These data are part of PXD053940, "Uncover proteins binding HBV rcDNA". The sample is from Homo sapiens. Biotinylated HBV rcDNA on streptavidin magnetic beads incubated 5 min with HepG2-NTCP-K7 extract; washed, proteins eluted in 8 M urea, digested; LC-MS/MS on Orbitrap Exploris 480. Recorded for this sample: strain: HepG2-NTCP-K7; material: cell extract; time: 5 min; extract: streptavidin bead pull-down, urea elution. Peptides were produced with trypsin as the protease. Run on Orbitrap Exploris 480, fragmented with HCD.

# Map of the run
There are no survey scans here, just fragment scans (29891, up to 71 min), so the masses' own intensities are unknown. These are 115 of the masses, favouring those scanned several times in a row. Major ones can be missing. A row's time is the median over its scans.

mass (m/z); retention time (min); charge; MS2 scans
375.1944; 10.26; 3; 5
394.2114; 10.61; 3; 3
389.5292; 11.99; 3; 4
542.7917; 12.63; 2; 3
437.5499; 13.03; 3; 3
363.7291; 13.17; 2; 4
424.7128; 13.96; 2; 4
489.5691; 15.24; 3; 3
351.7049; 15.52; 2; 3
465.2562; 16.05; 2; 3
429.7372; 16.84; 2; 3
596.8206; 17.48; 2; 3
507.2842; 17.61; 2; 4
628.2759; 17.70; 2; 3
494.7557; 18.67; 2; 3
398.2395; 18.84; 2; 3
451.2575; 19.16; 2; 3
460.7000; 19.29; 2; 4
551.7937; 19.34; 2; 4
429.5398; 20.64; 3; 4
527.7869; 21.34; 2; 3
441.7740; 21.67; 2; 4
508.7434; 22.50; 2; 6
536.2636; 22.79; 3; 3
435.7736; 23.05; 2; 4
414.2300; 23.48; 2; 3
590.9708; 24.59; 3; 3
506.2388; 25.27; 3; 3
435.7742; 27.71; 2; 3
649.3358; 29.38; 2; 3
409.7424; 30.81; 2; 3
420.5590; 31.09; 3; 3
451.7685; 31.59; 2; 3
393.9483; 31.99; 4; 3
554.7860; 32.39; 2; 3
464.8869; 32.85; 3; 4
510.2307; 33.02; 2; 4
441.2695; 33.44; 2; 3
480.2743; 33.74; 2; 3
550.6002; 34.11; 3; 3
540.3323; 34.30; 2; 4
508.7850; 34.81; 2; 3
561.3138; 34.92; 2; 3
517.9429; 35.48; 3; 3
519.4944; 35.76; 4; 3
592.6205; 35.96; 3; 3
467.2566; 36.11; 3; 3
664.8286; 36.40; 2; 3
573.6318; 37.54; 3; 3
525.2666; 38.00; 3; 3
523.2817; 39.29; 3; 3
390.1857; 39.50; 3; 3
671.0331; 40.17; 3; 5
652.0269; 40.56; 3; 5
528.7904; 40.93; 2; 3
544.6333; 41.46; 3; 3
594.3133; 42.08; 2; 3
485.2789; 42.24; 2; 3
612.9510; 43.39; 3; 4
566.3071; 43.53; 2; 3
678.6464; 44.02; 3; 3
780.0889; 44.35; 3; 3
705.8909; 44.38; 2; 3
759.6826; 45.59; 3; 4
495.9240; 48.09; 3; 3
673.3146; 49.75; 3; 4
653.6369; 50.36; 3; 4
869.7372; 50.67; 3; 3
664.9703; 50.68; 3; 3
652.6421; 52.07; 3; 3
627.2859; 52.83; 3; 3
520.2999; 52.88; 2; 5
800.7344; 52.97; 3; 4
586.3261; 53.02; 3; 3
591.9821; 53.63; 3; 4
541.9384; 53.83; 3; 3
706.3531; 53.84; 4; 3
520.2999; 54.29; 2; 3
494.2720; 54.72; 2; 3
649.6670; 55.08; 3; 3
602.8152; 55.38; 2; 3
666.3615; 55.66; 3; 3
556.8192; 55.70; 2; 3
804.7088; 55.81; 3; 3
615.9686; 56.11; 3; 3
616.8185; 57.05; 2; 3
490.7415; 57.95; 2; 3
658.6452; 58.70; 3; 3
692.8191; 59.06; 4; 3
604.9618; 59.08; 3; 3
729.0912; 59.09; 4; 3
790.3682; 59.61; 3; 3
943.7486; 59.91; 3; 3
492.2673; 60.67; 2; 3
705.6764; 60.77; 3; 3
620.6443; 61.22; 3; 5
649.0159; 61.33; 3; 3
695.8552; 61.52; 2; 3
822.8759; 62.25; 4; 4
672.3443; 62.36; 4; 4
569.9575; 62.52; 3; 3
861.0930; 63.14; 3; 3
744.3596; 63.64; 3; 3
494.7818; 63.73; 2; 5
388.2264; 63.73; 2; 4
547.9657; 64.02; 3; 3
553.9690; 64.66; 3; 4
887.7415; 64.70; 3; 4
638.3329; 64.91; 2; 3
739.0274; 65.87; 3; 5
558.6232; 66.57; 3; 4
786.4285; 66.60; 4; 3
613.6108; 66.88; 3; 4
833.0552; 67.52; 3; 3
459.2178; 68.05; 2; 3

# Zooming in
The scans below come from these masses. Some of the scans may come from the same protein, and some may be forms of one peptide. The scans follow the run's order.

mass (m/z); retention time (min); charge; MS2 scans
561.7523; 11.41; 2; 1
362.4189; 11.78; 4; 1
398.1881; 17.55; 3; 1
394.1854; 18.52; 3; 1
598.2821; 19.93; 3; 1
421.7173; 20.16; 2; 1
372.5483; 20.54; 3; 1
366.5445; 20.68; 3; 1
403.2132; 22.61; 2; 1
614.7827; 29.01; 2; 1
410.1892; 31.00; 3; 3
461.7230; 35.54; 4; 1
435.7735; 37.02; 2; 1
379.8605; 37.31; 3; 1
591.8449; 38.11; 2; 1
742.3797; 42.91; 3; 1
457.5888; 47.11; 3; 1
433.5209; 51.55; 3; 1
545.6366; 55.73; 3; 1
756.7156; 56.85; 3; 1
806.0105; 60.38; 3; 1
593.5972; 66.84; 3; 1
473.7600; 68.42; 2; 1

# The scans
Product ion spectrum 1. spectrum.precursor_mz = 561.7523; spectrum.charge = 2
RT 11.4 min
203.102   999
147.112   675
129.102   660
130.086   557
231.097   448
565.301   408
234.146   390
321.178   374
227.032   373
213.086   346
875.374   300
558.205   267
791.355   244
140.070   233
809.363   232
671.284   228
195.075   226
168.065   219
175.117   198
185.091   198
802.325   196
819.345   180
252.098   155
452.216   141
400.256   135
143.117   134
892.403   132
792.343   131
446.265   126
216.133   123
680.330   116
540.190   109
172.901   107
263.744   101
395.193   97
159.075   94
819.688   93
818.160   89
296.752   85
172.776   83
Annotation: nothing assigned
Possible peptides: unidentified

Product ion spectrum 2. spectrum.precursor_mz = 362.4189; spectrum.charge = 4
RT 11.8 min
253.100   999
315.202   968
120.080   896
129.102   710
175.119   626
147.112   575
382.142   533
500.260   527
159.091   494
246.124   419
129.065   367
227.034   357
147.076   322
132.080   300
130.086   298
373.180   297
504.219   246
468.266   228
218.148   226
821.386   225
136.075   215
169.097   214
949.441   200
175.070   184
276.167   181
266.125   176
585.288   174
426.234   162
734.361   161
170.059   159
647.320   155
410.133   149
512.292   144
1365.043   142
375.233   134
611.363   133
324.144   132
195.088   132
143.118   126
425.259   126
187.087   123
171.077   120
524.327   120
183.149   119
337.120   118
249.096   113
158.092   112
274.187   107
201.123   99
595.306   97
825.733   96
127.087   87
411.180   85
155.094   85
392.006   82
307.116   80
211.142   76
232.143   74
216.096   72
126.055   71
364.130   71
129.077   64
Annotation:
immonium F 120.080
a2 147.076
y1-NH3 158.092
immonium W 159.091
b2 175.070
y1 175.119
y2 276.167
y4 500.260
y5 647.320
y6 734.361
y7 821.386
y8 949.441
Possible peptides:
* SSWHQSSFHSTR (99%)
From: Plakophilin-2 (PKP2, Q99959)

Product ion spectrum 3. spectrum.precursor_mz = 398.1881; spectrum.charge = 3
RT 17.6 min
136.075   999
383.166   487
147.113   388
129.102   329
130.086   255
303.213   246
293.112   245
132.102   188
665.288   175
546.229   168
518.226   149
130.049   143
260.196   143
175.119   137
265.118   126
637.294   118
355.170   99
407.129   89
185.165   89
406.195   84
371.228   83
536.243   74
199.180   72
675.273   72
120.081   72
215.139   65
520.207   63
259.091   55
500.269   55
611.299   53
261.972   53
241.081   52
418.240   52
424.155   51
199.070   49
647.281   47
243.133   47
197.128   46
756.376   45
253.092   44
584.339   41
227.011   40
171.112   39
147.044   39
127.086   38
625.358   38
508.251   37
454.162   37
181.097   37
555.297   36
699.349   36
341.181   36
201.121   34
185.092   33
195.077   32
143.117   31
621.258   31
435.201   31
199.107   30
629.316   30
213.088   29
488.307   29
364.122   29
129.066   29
Annotation:
y1-H2O 129.102
y1-NH3 130.086
y1 147.113
b2-H2O 241.081
b2 259.091
y3-H2O 371.228
y4-H2O 500.269
a5 647.281
b5 675.273
Possible peptides:
* EEMERELEK (85%)
* EEMEREELK (5%)
These differ by one swap of neighbours.
From: Myosin phosphatase Rho-interacting protein (MPRIP, Q6WCQ1)

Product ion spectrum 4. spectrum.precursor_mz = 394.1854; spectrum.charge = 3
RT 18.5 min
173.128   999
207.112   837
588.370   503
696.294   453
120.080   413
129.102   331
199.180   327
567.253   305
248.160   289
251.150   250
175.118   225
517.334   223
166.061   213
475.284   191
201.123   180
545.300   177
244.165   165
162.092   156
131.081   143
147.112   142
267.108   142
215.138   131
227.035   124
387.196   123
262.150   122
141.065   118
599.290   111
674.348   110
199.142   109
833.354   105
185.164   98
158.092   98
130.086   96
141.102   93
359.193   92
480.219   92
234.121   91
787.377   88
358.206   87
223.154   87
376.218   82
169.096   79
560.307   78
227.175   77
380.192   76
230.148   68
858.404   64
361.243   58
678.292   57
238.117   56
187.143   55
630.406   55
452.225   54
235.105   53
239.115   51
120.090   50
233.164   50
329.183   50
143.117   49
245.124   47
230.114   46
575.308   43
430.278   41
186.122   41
Annotation:
immonium F 120.080
y1-NH3 158.092
y1 175.118
a2 207.112
b4-H2O^2+ 234.121
b2 235.105
y2-NH3 245.124
y2 262.150
int IHE 380.192
y4 480.219
y5 567.253
y6 696.294
y7 833.354
Possible peptides:
* SFIHESSMSR (99%)
From: Centrosome and spindle pole-associated protein 1 (CSPP1, Q1MSJ5)

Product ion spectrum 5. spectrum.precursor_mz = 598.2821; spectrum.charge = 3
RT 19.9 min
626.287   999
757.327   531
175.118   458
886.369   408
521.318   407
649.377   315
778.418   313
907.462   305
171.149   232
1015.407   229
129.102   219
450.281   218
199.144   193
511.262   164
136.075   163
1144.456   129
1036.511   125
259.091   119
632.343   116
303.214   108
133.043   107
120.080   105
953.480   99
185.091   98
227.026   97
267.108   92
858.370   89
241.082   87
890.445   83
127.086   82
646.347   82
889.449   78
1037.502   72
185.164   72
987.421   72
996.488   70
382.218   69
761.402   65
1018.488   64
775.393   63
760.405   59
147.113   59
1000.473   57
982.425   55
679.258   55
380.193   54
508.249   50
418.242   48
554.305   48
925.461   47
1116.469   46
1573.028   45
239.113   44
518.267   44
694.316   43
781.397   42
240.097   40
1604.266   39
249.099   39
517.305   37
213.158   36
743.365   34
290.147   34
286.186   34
Annotation:
immonium F 120.080
y1 175.118
int EE-H2O 241.082
int EE 259.091
y2-NH3 286.186
y2 303.214
b3 382.218
y3 450.281
b4 511.262
y4 521.318
b5 626.287
y5 649.377
b6 757.327
y6-H2O 760.405
y6 778.418
a7 858.370
b7 886.369
y7-H2O 889.449
y7-H2O M+1 890.445
y7 907.462
a8 987.421
b8 1015.407
y8-H2O 1018.488
y8 1036.511
b9 1144.456
Possible peptides:
* (+57.02)-RPAEDMEEEQAFKR (70%)
From: Heterogeneous nuclear ribonucleoprotein K (HNRNPK, P61978), if the peptide is right

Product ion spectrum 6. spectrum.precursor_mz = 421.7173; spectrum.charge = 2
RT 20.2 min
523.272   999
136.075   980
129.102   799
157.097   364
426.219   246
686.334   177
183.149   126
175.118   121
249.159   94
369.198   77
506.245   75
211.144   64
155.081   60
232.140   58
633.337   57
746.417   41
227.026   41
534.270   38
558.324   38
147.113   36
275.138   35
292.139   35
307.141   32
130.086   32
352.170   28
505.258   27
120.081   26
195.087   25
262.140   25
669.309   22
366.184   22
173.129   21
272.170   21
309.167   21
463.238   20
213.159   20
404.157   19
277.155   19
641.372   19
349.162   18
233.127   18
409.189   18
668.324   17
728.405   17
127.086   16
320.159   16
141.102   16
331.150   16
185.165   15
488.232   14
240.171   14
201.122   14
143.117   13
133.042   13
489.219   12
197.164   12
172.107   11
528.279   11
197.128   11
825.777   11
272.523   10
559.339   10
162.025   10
Annotation:
int PG-CO 127.086
a1 129.102
immonium Y 136.075
int PG 155.081
b1 157.097
y1 175.118
int GH 195.087
y2 232.140
y5^2+ 262.140
int PGH 292.139
b2 320.159
int PGHG 349.162
y3-NH3 352.170
y3 369.198
y4-NH3 409.189
y4 426.219
y5-NH3 506.245
y5 523.272
y6-NH3 669.309
y6 686.334
Possible peptides:
* (+43.01)-IYPGHGR (90%)
From: Large ribosomal subunit protein eL24 (RPL24, P83731)

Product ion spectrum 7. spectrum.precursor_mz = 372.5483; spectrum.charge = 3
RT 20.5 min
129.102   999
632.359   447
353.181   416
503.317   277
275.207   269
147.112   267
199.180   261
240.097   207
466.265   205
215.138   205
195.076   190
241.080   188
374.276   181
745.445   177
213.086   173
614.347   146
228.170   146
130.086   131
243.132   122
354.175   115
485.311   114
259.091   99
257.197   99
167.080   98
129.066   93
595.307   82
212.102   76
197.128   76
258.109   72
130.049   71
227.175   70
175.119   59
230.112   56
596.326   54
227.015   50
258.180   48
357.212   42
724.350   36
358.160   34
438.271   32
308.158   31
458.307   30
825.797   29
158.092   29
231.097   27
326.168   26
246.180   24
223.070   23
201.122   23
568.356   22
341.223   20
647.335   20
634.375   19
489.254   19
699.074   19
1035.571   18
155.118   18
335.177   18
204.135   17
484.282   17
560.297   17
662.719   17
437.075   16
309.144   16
Annotation:
y1-H2O 129.102
y1-NH3 130.086
y1 147.112
int LL-CO 199.180
int EL-CO 215.138
int LL 227.175
int VK 228.170
a2 230.112
int EE-CO 231.097
b2-H2O 240.097
b2-NH3 241.080
int EL 243.132
y2-H2O 257.197
b2 258.109
y2-NH3 258.180
int EE 259.091
y2 275.207
b3-H2O 353.181
int EVK 357.212
int EEV 358.160
y3 374.276
b4-H2O 466.265
b4 484.282
y4-H2O 485.311
y4 503.317
b5-H2O 595.307
y5-H2O 614.347
y5 632.359
b6-H2O 724.350
y6 745.445
Possible peptides:
* QELLEEVKK (99%)
From: Vasodilator-stimulated phosphoprotein (VASP, P50552)

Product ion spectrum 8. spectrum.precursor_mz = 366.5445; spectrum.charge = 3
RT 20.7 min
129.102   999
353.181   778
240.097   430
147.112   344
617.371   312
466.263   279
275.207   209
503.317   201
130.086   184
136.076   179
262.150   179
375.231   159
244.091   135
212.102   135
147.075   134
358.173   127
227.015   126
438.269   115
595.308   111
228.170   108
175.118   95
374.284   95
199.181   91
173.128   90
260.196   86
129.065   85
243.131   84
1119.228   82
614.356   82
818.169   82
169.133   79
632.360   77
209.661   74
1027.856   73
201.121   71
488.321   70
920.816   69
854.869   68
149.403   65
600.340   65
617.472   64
Relative to scan 7, this peptide measures about 18.01 Da lighter. Shared peaks include that scan's y1, y2, y4 and y5. Moved by the same mass: scan 7's b2 to 240.097, b4 to 466.263.
Annotation:
y1-H2O 129.102
y1-NH3 130.086
y1 147.112
a2 212.102
int VK 228.170
b2 240.097
y2 275.207
b3 353.181
a4 438.269
b4 466.263
y4 503.317
b5 595.308
y5 632.360
Possible peptides:
* QE(-18.01)LLEEVKK (80%)
From: Vasodilator-stimulated phosphoprotein (VASP, P50552), if the peptide is right

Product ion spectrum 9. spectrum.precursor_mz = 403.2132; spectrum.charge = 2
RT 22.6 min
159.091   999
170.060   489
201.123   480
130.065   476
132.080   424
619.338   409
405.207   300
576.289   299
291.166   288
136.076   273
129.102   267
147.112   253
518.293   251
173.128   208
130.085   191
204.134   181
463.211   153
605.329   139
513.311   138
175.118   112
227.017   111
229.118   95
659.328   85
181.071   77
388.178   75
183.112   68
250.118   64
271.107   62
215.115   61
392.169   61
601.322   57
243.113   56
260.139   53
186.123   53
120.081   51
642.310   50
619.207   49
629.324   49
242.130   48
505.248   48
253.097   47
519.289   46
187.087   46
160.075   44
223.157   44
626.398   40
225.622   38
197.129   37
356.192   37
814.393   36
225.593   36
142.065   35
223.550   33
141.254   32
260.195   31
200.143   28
Annotation:
y1-H2O 129.102
y1-NH3 130.085
y1 147.112
immonium W 159.091
y2-H2O 186.123
y2 204.134
a2 260.139
y3 291.166
y4-NH3 388.178
y4 405.207
y5 518.293
y6-H2O 601.322
y6 619.338
Possible peptides:
* WTLNSGK (99%)
From: Phostensin (PPP1R18, Q6NYC8)

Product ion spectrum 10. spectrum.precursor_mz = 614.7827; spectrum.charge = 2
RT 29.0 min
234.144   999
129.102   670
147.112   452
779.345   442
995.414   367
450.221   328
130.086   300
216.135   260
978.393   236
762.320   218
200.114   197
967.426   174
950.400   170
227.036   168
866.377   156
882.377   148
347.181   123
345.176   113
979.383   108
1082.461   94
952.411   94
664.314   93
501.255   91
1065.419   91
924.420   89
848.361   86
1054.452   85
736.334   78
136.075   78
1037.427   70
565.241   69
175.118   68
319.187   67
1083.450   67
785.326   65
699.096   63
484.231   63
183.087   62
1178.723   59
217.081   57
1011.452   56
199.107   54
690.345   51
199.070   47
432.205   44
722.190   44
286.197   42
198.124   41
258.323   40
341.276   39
Annotation:
y1-H2O 129.102
y1-NH3 130.086
immonium Y 136.075
y1 147.112
int SE-H2O 199.070
b1 200.114
y2-H2O 216.135
int SE 217.081
y2 234.144
a2 319.187
y3-H2O 345.176
b2 347.181
y4-H2O 432.205
y4 450.221
b4-NH3 484.231
b4 501.255
y5 565.241
b5 664.314
b6-NH3 762.320
b6 779.345
y7 785.326
b7-H2O 848.361
b7 866.377
y8 882.377
a8 967.426
b8-NH3 978.393
b8 995.414
y9-H2O 1011.452
a9 1054.452
b9-NH3 1065.419
b9 1082.461
Possible peptides:
* (+43.01)-RFPGYDSESK (90%)
From: Large ribosomal subunit protein uL18 (RPL5, P46777)

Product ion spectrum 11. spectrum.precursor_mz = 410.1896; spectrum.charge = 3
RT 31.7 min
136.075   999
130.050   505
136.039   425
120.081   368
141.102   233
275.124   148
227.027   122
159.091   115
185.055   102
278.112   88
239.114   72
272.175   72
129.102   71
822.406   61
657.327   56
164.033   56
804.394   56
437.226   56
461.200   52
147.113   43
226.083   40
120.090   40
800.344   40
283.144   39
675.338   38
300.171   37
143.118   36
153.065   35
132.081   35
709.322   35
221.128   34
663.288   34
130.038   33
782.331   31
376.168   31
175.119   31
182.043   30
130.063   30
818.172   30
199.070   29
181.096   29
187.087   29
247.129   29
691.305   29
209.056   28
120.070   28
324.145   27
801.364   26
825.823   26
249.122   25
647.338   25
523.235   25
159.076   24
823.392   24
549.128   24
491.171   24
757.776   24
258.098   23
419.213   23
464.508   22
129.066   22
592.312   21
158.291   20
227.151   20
Annotation: nothing assigned
Possible peptides: no confident match

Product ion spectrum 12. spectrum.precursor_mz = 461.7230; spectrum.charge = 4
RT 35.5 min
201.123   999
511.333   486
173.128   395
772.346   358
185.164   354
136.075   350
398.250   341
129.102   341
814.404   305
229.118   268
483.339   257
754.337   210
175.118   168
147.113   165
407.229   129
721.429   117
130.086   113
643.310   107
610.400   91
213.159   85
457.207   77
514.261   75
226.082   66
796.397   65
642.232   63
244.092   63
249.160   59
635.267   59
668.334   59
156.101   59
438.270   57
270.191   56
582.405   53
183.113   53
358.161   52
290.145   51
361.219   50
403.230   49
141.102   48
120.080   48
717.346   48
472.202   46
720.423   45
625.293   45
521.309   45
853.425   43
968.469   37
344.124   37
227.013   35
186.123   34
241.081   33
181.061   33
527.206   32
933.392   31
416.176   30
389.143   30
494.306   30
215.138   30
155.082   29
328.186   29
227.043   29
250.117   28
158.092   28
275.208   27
Annotation:
y1-H2O 129.102
y1-NH3 130.086
immonium Y 136.075
y1 147.113
a2 201.123
b2 229.118
y2 275.208
b3 358.161
int DGKD 416.176
y3 438.270
b4 472.202
b5 635.267
y8 968.469
Possible peptides:
* DIENYIQDGKDDYKK (99%)
From: DNA repair protein RAD50 (RAD50, Q92878)

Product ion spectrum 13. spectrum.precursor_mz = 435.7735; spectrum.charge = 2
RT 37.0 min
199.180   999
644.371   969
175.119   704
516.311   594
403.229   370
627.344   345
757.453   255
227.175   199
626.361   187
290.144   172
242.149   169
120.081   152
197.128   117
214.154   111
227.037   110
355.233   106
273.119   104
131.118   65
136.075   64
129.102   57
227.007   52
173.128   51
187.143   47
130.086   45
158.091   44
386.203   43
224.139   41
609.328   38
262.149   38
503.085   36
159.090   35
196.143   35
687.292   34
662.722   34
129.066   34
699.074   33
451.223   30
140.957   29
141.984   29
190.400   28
Annotation:
y1-NH3 158.091
y1 175.119
a2 199.180
int LQ-CO 214.154
b2 227.175
int LQ 242.149
y2-NH3 273.119
y2 290.144
b3 355.233
y3-NH3 386.203
y3 403.229
y4 516.311
y5-H2O 626.361
y5-NH3 627.344
y5 644.371
y6 757.453
Possible peptides:
* LLQIIDR (99%)
From: Beta-catenin-like protein 1 (CTNNBL1, Q8WYA6)

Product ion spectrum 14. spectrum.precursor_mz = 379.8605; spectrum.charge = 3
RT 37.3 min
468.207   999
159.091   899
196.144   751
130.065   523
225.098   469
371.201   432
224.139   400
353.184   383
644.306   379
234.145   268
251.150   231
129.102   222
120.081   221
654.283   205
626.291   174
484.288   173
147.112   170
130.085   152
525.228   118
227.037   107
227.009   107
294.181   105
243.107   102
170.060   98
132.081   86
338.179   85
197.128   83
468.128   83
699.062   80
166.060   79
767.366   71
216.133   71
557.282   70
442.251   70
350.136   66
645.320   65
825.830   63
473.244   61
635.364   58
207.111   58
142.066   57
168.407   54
Annotation:
y1-H2O 129.102
y1-NH3 130.085
y1 147.112
immonium W 159.091
y2-H2O 216.133
b2-H2O 224.139
int HS 225.098
y2 234.145
int LH 251.150
int LHS 338.179
b3-H2O 353.184
y3 371.201
b4 468.207
y4 484.288
a5 626.291
b5 654.283
b6 767.366
Possible peptides:
* QLED(-18.01)WLHSK (55%)
* QLE(-18.01)DWLHSK (30%)
The peaks do not settle the modification site.
From: DNA repair protein RAD50 (RAD50, Q92878)

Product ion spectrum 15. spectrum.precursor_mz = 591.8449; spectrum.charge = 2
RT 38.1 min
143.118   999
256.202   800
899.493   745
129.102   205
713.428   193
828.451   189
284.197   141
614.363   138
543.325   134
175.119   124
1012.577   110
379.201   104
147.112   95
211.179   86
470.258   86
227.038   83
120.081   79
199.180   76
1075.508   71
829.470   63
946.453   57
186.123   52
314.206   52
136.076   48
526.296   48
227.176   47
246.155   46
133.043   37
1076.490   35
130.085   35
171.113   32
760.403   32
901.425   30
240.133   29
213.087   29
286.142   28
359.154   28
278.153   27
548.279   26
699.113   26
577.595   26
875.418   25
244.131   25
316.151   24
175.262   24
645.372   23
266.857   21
Annotation:
a1 143.118
b1 171.113
y1 175.119
a2 256.202
b2 284.197
int ADV 286.142
b4 470.258
y5-NH3 526.296
y5 543.325
y6 614.363
y7 713.428
y8 828.451
y9 899.493
y10 1012.577
Possible peptides:
* (+57.02)-LIADVAPSAIR (85%)
From: Flap endonuclease 1 (FEN1, P39748)

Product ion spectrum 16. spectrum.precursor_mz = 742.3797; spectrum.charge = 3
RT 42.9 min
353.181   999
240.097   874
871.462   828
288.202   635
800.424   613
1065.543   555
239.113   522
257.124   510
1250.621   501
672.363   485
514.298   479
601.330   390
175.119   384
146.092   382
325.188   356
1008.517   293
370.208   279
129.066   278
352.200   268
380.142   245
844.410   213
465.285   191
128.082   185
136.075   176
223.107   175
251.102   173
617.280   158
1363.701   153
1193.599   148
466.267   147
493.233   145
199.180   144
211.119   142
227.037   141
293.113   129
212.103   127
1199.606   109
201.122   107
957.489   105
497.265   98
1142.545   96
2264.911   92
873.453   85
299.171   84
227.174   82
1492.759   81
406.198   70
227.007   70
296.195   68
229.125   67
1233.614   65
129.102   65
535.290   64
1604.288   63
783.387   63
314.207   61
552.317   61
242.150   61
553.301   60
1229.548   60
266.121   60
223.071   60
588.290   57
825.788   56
Annotation:
immonium Y 136.075
y1 175.119
int LL-CO 199.180
int LS 201.122
int SY-CO 223.107
int LL 227.174
b2-H2O 239.113
b2-NH3 240.097
int QL 242.150
int SY 251.102
b2 257.124
y2 288.202
int YE 293.113
int LLS-H2O 296.195
int LGQ 299.171
int LLS 314.207
b3-H2O 352.200
b3-NH3 353.181
b3 370.208
int SYE 380.142
int YEL 406.198
b4-H2O 465.285
b4-NH3 466.267
y4 514.298
b5-H2O 552.317
b5-NH3 553.301
y5 601.330
y6 672.363
y7 800.424
y8 871.462
y9 1008.517
y10 1065.543
y11 1193.599
b11-H2O 1199.606
y12 1250.621
y13 1363.701
y14 1492.759
Possible peptides:
* QQLLSYELGQGHAQASPEIR (99%)
From: SWI/SNF-related matrix-associated actin-dependent regulator of chromatin subfamily A-like protein 1 (SMARCAL1, Q9NZC9)

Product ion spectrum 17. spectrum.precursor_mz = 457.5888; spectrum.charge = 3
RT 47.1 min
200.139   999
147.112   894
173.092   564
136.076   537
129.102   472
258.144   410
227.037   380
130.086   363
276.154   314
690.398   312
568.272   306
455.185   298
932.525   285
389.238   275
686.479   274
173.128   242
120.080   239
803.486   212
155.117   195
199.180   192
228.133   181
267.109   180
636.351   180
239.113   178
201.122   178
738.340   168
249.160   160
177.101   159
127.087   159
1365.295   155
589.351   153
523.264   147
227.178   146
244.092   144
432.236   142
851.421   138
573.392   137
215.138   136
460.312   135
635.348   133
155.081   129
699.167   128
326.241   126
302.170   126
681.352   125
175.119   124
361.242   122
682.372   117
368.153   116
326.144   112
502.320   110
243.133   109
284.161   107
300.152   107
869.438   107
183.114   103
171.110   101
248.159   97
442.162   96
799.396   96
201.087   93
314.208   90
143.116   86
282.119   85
Annotation:
y1-H2O 129.102
y1-NH3 130.086
y1 147.112
a2 173.128
b2-H2O 183.114
b2 201.122
y2-H2O 258.144
y2 276.154
b3-H2O 284.161
b3 302.170
int SLL 314.208
int STH 326.144
int THE 368.153
y3 389.238
int STHE 455.185
y4 502.320
b5 568.272
y5 589.351
b6 681.352
y6 690.398
y7 803.486
b8-H2O 851.421
b8 869.438
y8 932.525
Possible peptides:
* LSTHELTSLLEK (99%)
From: Myosin phosphatase Rho-interacting protein (MPRIP, Q6WCQ1)

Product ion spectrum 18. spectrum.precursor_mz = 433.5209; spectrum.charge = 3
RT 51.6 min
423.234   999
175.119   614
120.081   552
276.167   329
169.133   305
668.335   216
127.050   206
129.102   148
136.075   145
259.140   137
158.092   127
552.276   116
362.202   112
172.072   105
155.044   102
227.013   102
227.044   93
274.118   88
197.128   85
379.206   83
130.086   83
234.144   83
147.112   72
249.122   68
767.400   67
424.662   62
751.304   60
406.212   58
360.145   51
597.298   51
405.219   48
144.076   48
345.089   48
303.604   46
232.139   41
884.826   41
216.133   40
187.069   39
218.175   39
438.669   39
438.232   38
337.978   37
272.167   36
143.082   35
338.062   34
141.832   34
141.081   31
Annotation: nothing assigned
Possible peptides: none found

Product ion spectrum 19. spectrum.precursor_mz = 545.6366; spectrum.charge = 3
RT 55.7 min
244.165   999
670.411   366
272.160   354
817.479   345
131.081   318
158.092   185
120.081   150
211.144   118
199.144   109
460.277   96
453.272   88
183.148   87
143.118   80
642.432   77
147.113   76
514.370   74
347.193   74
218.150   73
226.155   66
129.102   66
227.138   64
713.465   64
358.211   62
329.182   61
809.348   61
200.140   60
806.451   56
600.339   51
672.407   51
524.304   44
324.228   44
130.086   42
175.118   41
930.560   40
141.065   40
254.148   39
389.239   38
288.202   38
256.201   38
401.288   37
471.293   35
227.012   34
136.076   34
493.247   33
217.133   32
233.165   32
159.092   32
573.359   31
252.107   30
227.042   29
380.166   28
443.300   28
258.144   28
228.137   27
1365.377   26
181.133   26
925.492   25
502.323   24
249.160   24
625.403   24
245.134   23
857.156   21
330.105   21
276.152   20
Annotation:
y1-NH3 158.092
y1 175.118
b2 252.107
y2 288.202
b3 380.166
y3 401.288
y8^2+ 471.293
b4 493.247
y4 514.370
y5-NH3 625.403
y5 642.432
y6 713.465
b7 809.348
Possible peptides:
* NHQINSDLAQLLLR (90%)
From: Gamma-tubulin complex component 4 (TUBGCP4, Q9UGJ1)

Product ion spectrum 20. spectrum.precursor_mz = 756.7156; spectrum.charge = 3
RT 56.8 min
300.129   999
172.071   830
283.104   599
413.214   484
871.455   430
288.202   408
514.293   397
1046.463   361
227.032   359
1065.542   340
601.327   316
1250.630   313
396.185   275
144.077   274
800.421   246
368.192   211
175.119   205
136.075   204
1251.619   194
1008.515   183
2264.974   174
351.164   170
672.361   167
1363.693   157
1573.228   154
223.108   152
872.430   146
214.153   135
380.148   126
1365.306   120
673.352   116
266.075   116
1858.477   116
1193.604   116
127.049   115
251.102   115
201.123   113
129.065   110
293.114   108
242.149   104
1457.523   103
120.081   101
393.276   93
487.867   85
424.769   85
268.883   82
Relative to scan 16, the neutral mass is about 43.01 Da heavier. Recurring here: that scan's y6, y7, y8, y9, y10, y11, y12 and y13. Moved by the same mass: that scan's b2 to 300.129, b3 to 413.214.
Annotation:
immonium Y 136.075
a1 144.077
b1 172.071
y1 175.119
int LS 201.123
int QL-CO 214.153
int SY-CO 223.108
int QL 242.149
int SY 251.102
b2-NH3 283.104
y2 288.202
int YE 293.114
b2 300.129
b3-NH3 396.185
b3 413.214
y4 514.293
y5 601.327
y6 672.361
y13-H2O^2+ 673.352
y7 800.421
y8 871.455
y9 1008.515
y10 1065.542
y11 1193.604
y12 1250.630
y13 1363.693
Possible peptides:
* (+43.01)-QQLLSYELGQGHAQASPEIR (90%)
From: SWI/SNF-related matrix-associated actin-dependent regulator of chromatin subfamily A-like protein 1 (SMARCAL1, Q9NZC9)

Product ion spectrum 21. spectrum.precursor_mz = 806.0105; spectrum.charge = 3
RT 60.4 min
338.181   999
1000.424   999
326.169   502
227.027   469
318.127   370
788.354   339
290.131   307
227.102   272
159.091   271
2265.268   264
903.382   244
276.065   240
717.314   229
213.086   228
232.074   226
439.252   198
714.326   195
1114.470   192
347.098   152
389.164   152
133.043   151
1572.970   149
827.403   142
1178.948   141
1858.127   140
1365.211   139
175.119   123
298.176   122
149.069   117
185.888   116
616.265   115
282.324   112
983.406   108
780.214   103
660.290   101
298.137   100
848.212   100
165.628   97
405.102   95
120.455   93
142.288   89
Annotation:
immonium C(cam) 133.043
immonium W 159.091
y1 175.119
int PD 213.086
int PE 227.102
int AC(+57.02) 232.074
int C(+57.02)D 276.065
a2 290.131
int APE 298.137
b2 318.127
int PEV 326.169
y2 338.181
int AC(+57.02)D 347.098
b3 389.164
int PEVI 439.252
y4 616.265
b6 714.326
y5 717.314
y6 788.354
b7 827.403
y7 903.382
y8-NH3 983.406
y8 1000.424
y9 1114.470
Possible peptides:
* WMAPEVIAC(+57.02)DENPDATYDYR (99%)
From: Mitogen-activated protein kinase kinase kinase kinase 4 (MAP4K4, O95819) (or a close relative)

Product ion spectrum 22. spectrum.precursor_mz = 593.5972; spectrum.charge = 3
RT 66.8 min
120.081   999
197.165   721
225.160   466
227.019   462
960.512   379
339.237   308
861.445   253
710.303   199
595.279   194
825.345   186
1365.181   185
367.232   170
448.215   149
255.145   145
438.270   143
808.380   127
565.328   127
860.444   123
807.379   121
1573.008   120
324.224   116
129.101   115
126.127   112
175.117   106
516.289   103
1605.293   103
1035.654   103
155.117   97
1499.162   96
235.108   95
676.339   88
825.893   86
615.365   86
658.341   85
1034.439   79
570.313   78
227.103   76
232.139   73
Annotation:
immonium F 120.081
y1 175.117
y2 232.139
y4 448.215
y5 595.279
b6-H2O 658.341
b6 676.339
y6 710.303
b7 807.379
y7 825.345
Possible peptides:
* HPNLVDMFDDFSEGR (99%)
From: a variant or close relative of Transcription factor GATA-4 (GATA4, P43694)

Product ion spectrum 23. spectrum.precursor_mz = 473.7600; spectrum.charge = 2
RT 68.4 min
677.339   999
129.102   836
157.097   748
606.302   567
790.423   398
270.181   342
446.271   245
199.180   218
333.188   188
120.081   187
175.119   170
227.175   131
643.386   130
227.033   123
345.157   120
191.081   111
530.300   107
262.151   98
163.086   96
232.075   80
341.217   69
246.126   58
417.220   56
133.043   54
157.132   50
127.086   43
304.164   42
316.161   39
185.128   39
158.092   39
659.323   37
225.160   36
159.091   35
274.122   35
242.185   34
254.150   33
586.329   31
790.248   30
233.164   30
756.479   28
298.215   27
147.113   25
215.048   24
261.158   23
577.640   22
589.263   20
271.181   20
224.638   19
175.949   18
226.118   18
Annotation:
a1 129.102
immonium C(cam) 133.043
b1 157.097
int LA-CO 157.132
y1-NH3 158.092
y1 175.119
int LA 185.128
a2 242.185
int IC(+57.02)-CO 246.126
b2 270.181
int IC(+57.02) 274.122
b3 341.217
y5 606.302
y6-H2O 659.323
y6 677.339
y7 790.423
Possible peptides:
* (+43.01)-ILATGIC(+57.02)R (85%)
From: All-trans-retinol dehydrogenase [NAD(+)] ADH7 (ADH7, P40394)

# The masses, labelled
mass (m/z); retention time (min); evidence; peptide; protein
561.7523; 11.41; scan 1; no label; -
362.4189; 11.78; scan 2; SSWHQSSFHSTR; PKP2
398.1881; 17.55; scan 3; EEMERELEK; MPRIP
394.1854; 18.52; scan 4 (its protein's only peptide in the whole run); SFIHESSMSR; CSPP1 (rests on one peptide)
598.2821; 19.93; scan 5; (+57.02)-RPAEDMEEEQAFKR (uncertain); HNRNPK, if the peptide is right
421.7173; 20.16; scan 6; (+43.01)-IYPGHGR; RPL24
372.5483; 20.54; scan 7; QELLEEVKK; VASP
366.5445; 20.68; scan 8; QE(-18.01)LLEEVKK (uncertain); VASP, if the peptide is right
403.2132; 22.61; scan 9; WTLNSGK; PPP1R18
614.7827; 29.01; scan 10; (+43.01)-RFPGYDSESK; RPL5
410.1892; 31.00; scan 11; no label; -
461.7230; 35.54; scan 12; DIENYIQDGKDDYKK; RAD50
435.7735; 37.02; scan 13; LLQIIDR; CTNNBL1
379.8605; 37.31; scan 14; QLED(-18.01)WLHSK (site uncertain); RAD50
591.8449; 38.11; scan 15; (+57.02)-LIADVAPSAIR; FEN1
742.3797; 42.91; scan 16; QQLLSYELGQGHAQASPEIR; SMARCAL1
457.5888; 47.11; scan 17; LSTHELTSLLEK; MPRIP
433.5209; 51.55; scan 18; no label; -
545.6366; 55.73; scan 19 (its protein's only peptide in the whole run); NHQINSDLAQLLLR; TUBGCP4 (rests on one peptide)
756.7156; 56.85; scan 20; (+43.01)-QQLLSYELGQGHAQASPEIR; SMARCAL1
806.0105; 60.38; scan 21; WMAPEVIAC(+57.02)DENPDATYDYR; MAP4K4 (or a close relative)
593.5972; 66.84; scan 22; HPNLVDMFDDFSEGR; a variant or close relative of GATA4
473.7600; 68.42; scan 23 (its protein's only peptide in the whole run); (+43.01)-ILATGIC(+57.02)R; ADH7 (rests on one peptide)

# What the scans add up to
- Scans 3 and 17: 2 peptides of Myosin phosphatase Rho-interacting protein (MPRIP, Q6WCQ1). These scans cover residues 670-681 and 781-789 of its 1025 residues.
- Scans 12 and 14: 2 peptides of DNA repair protein RAD50 (RAD50, Q92878). These scans cover residues 575-583 and 960-974 of its 1312 residues.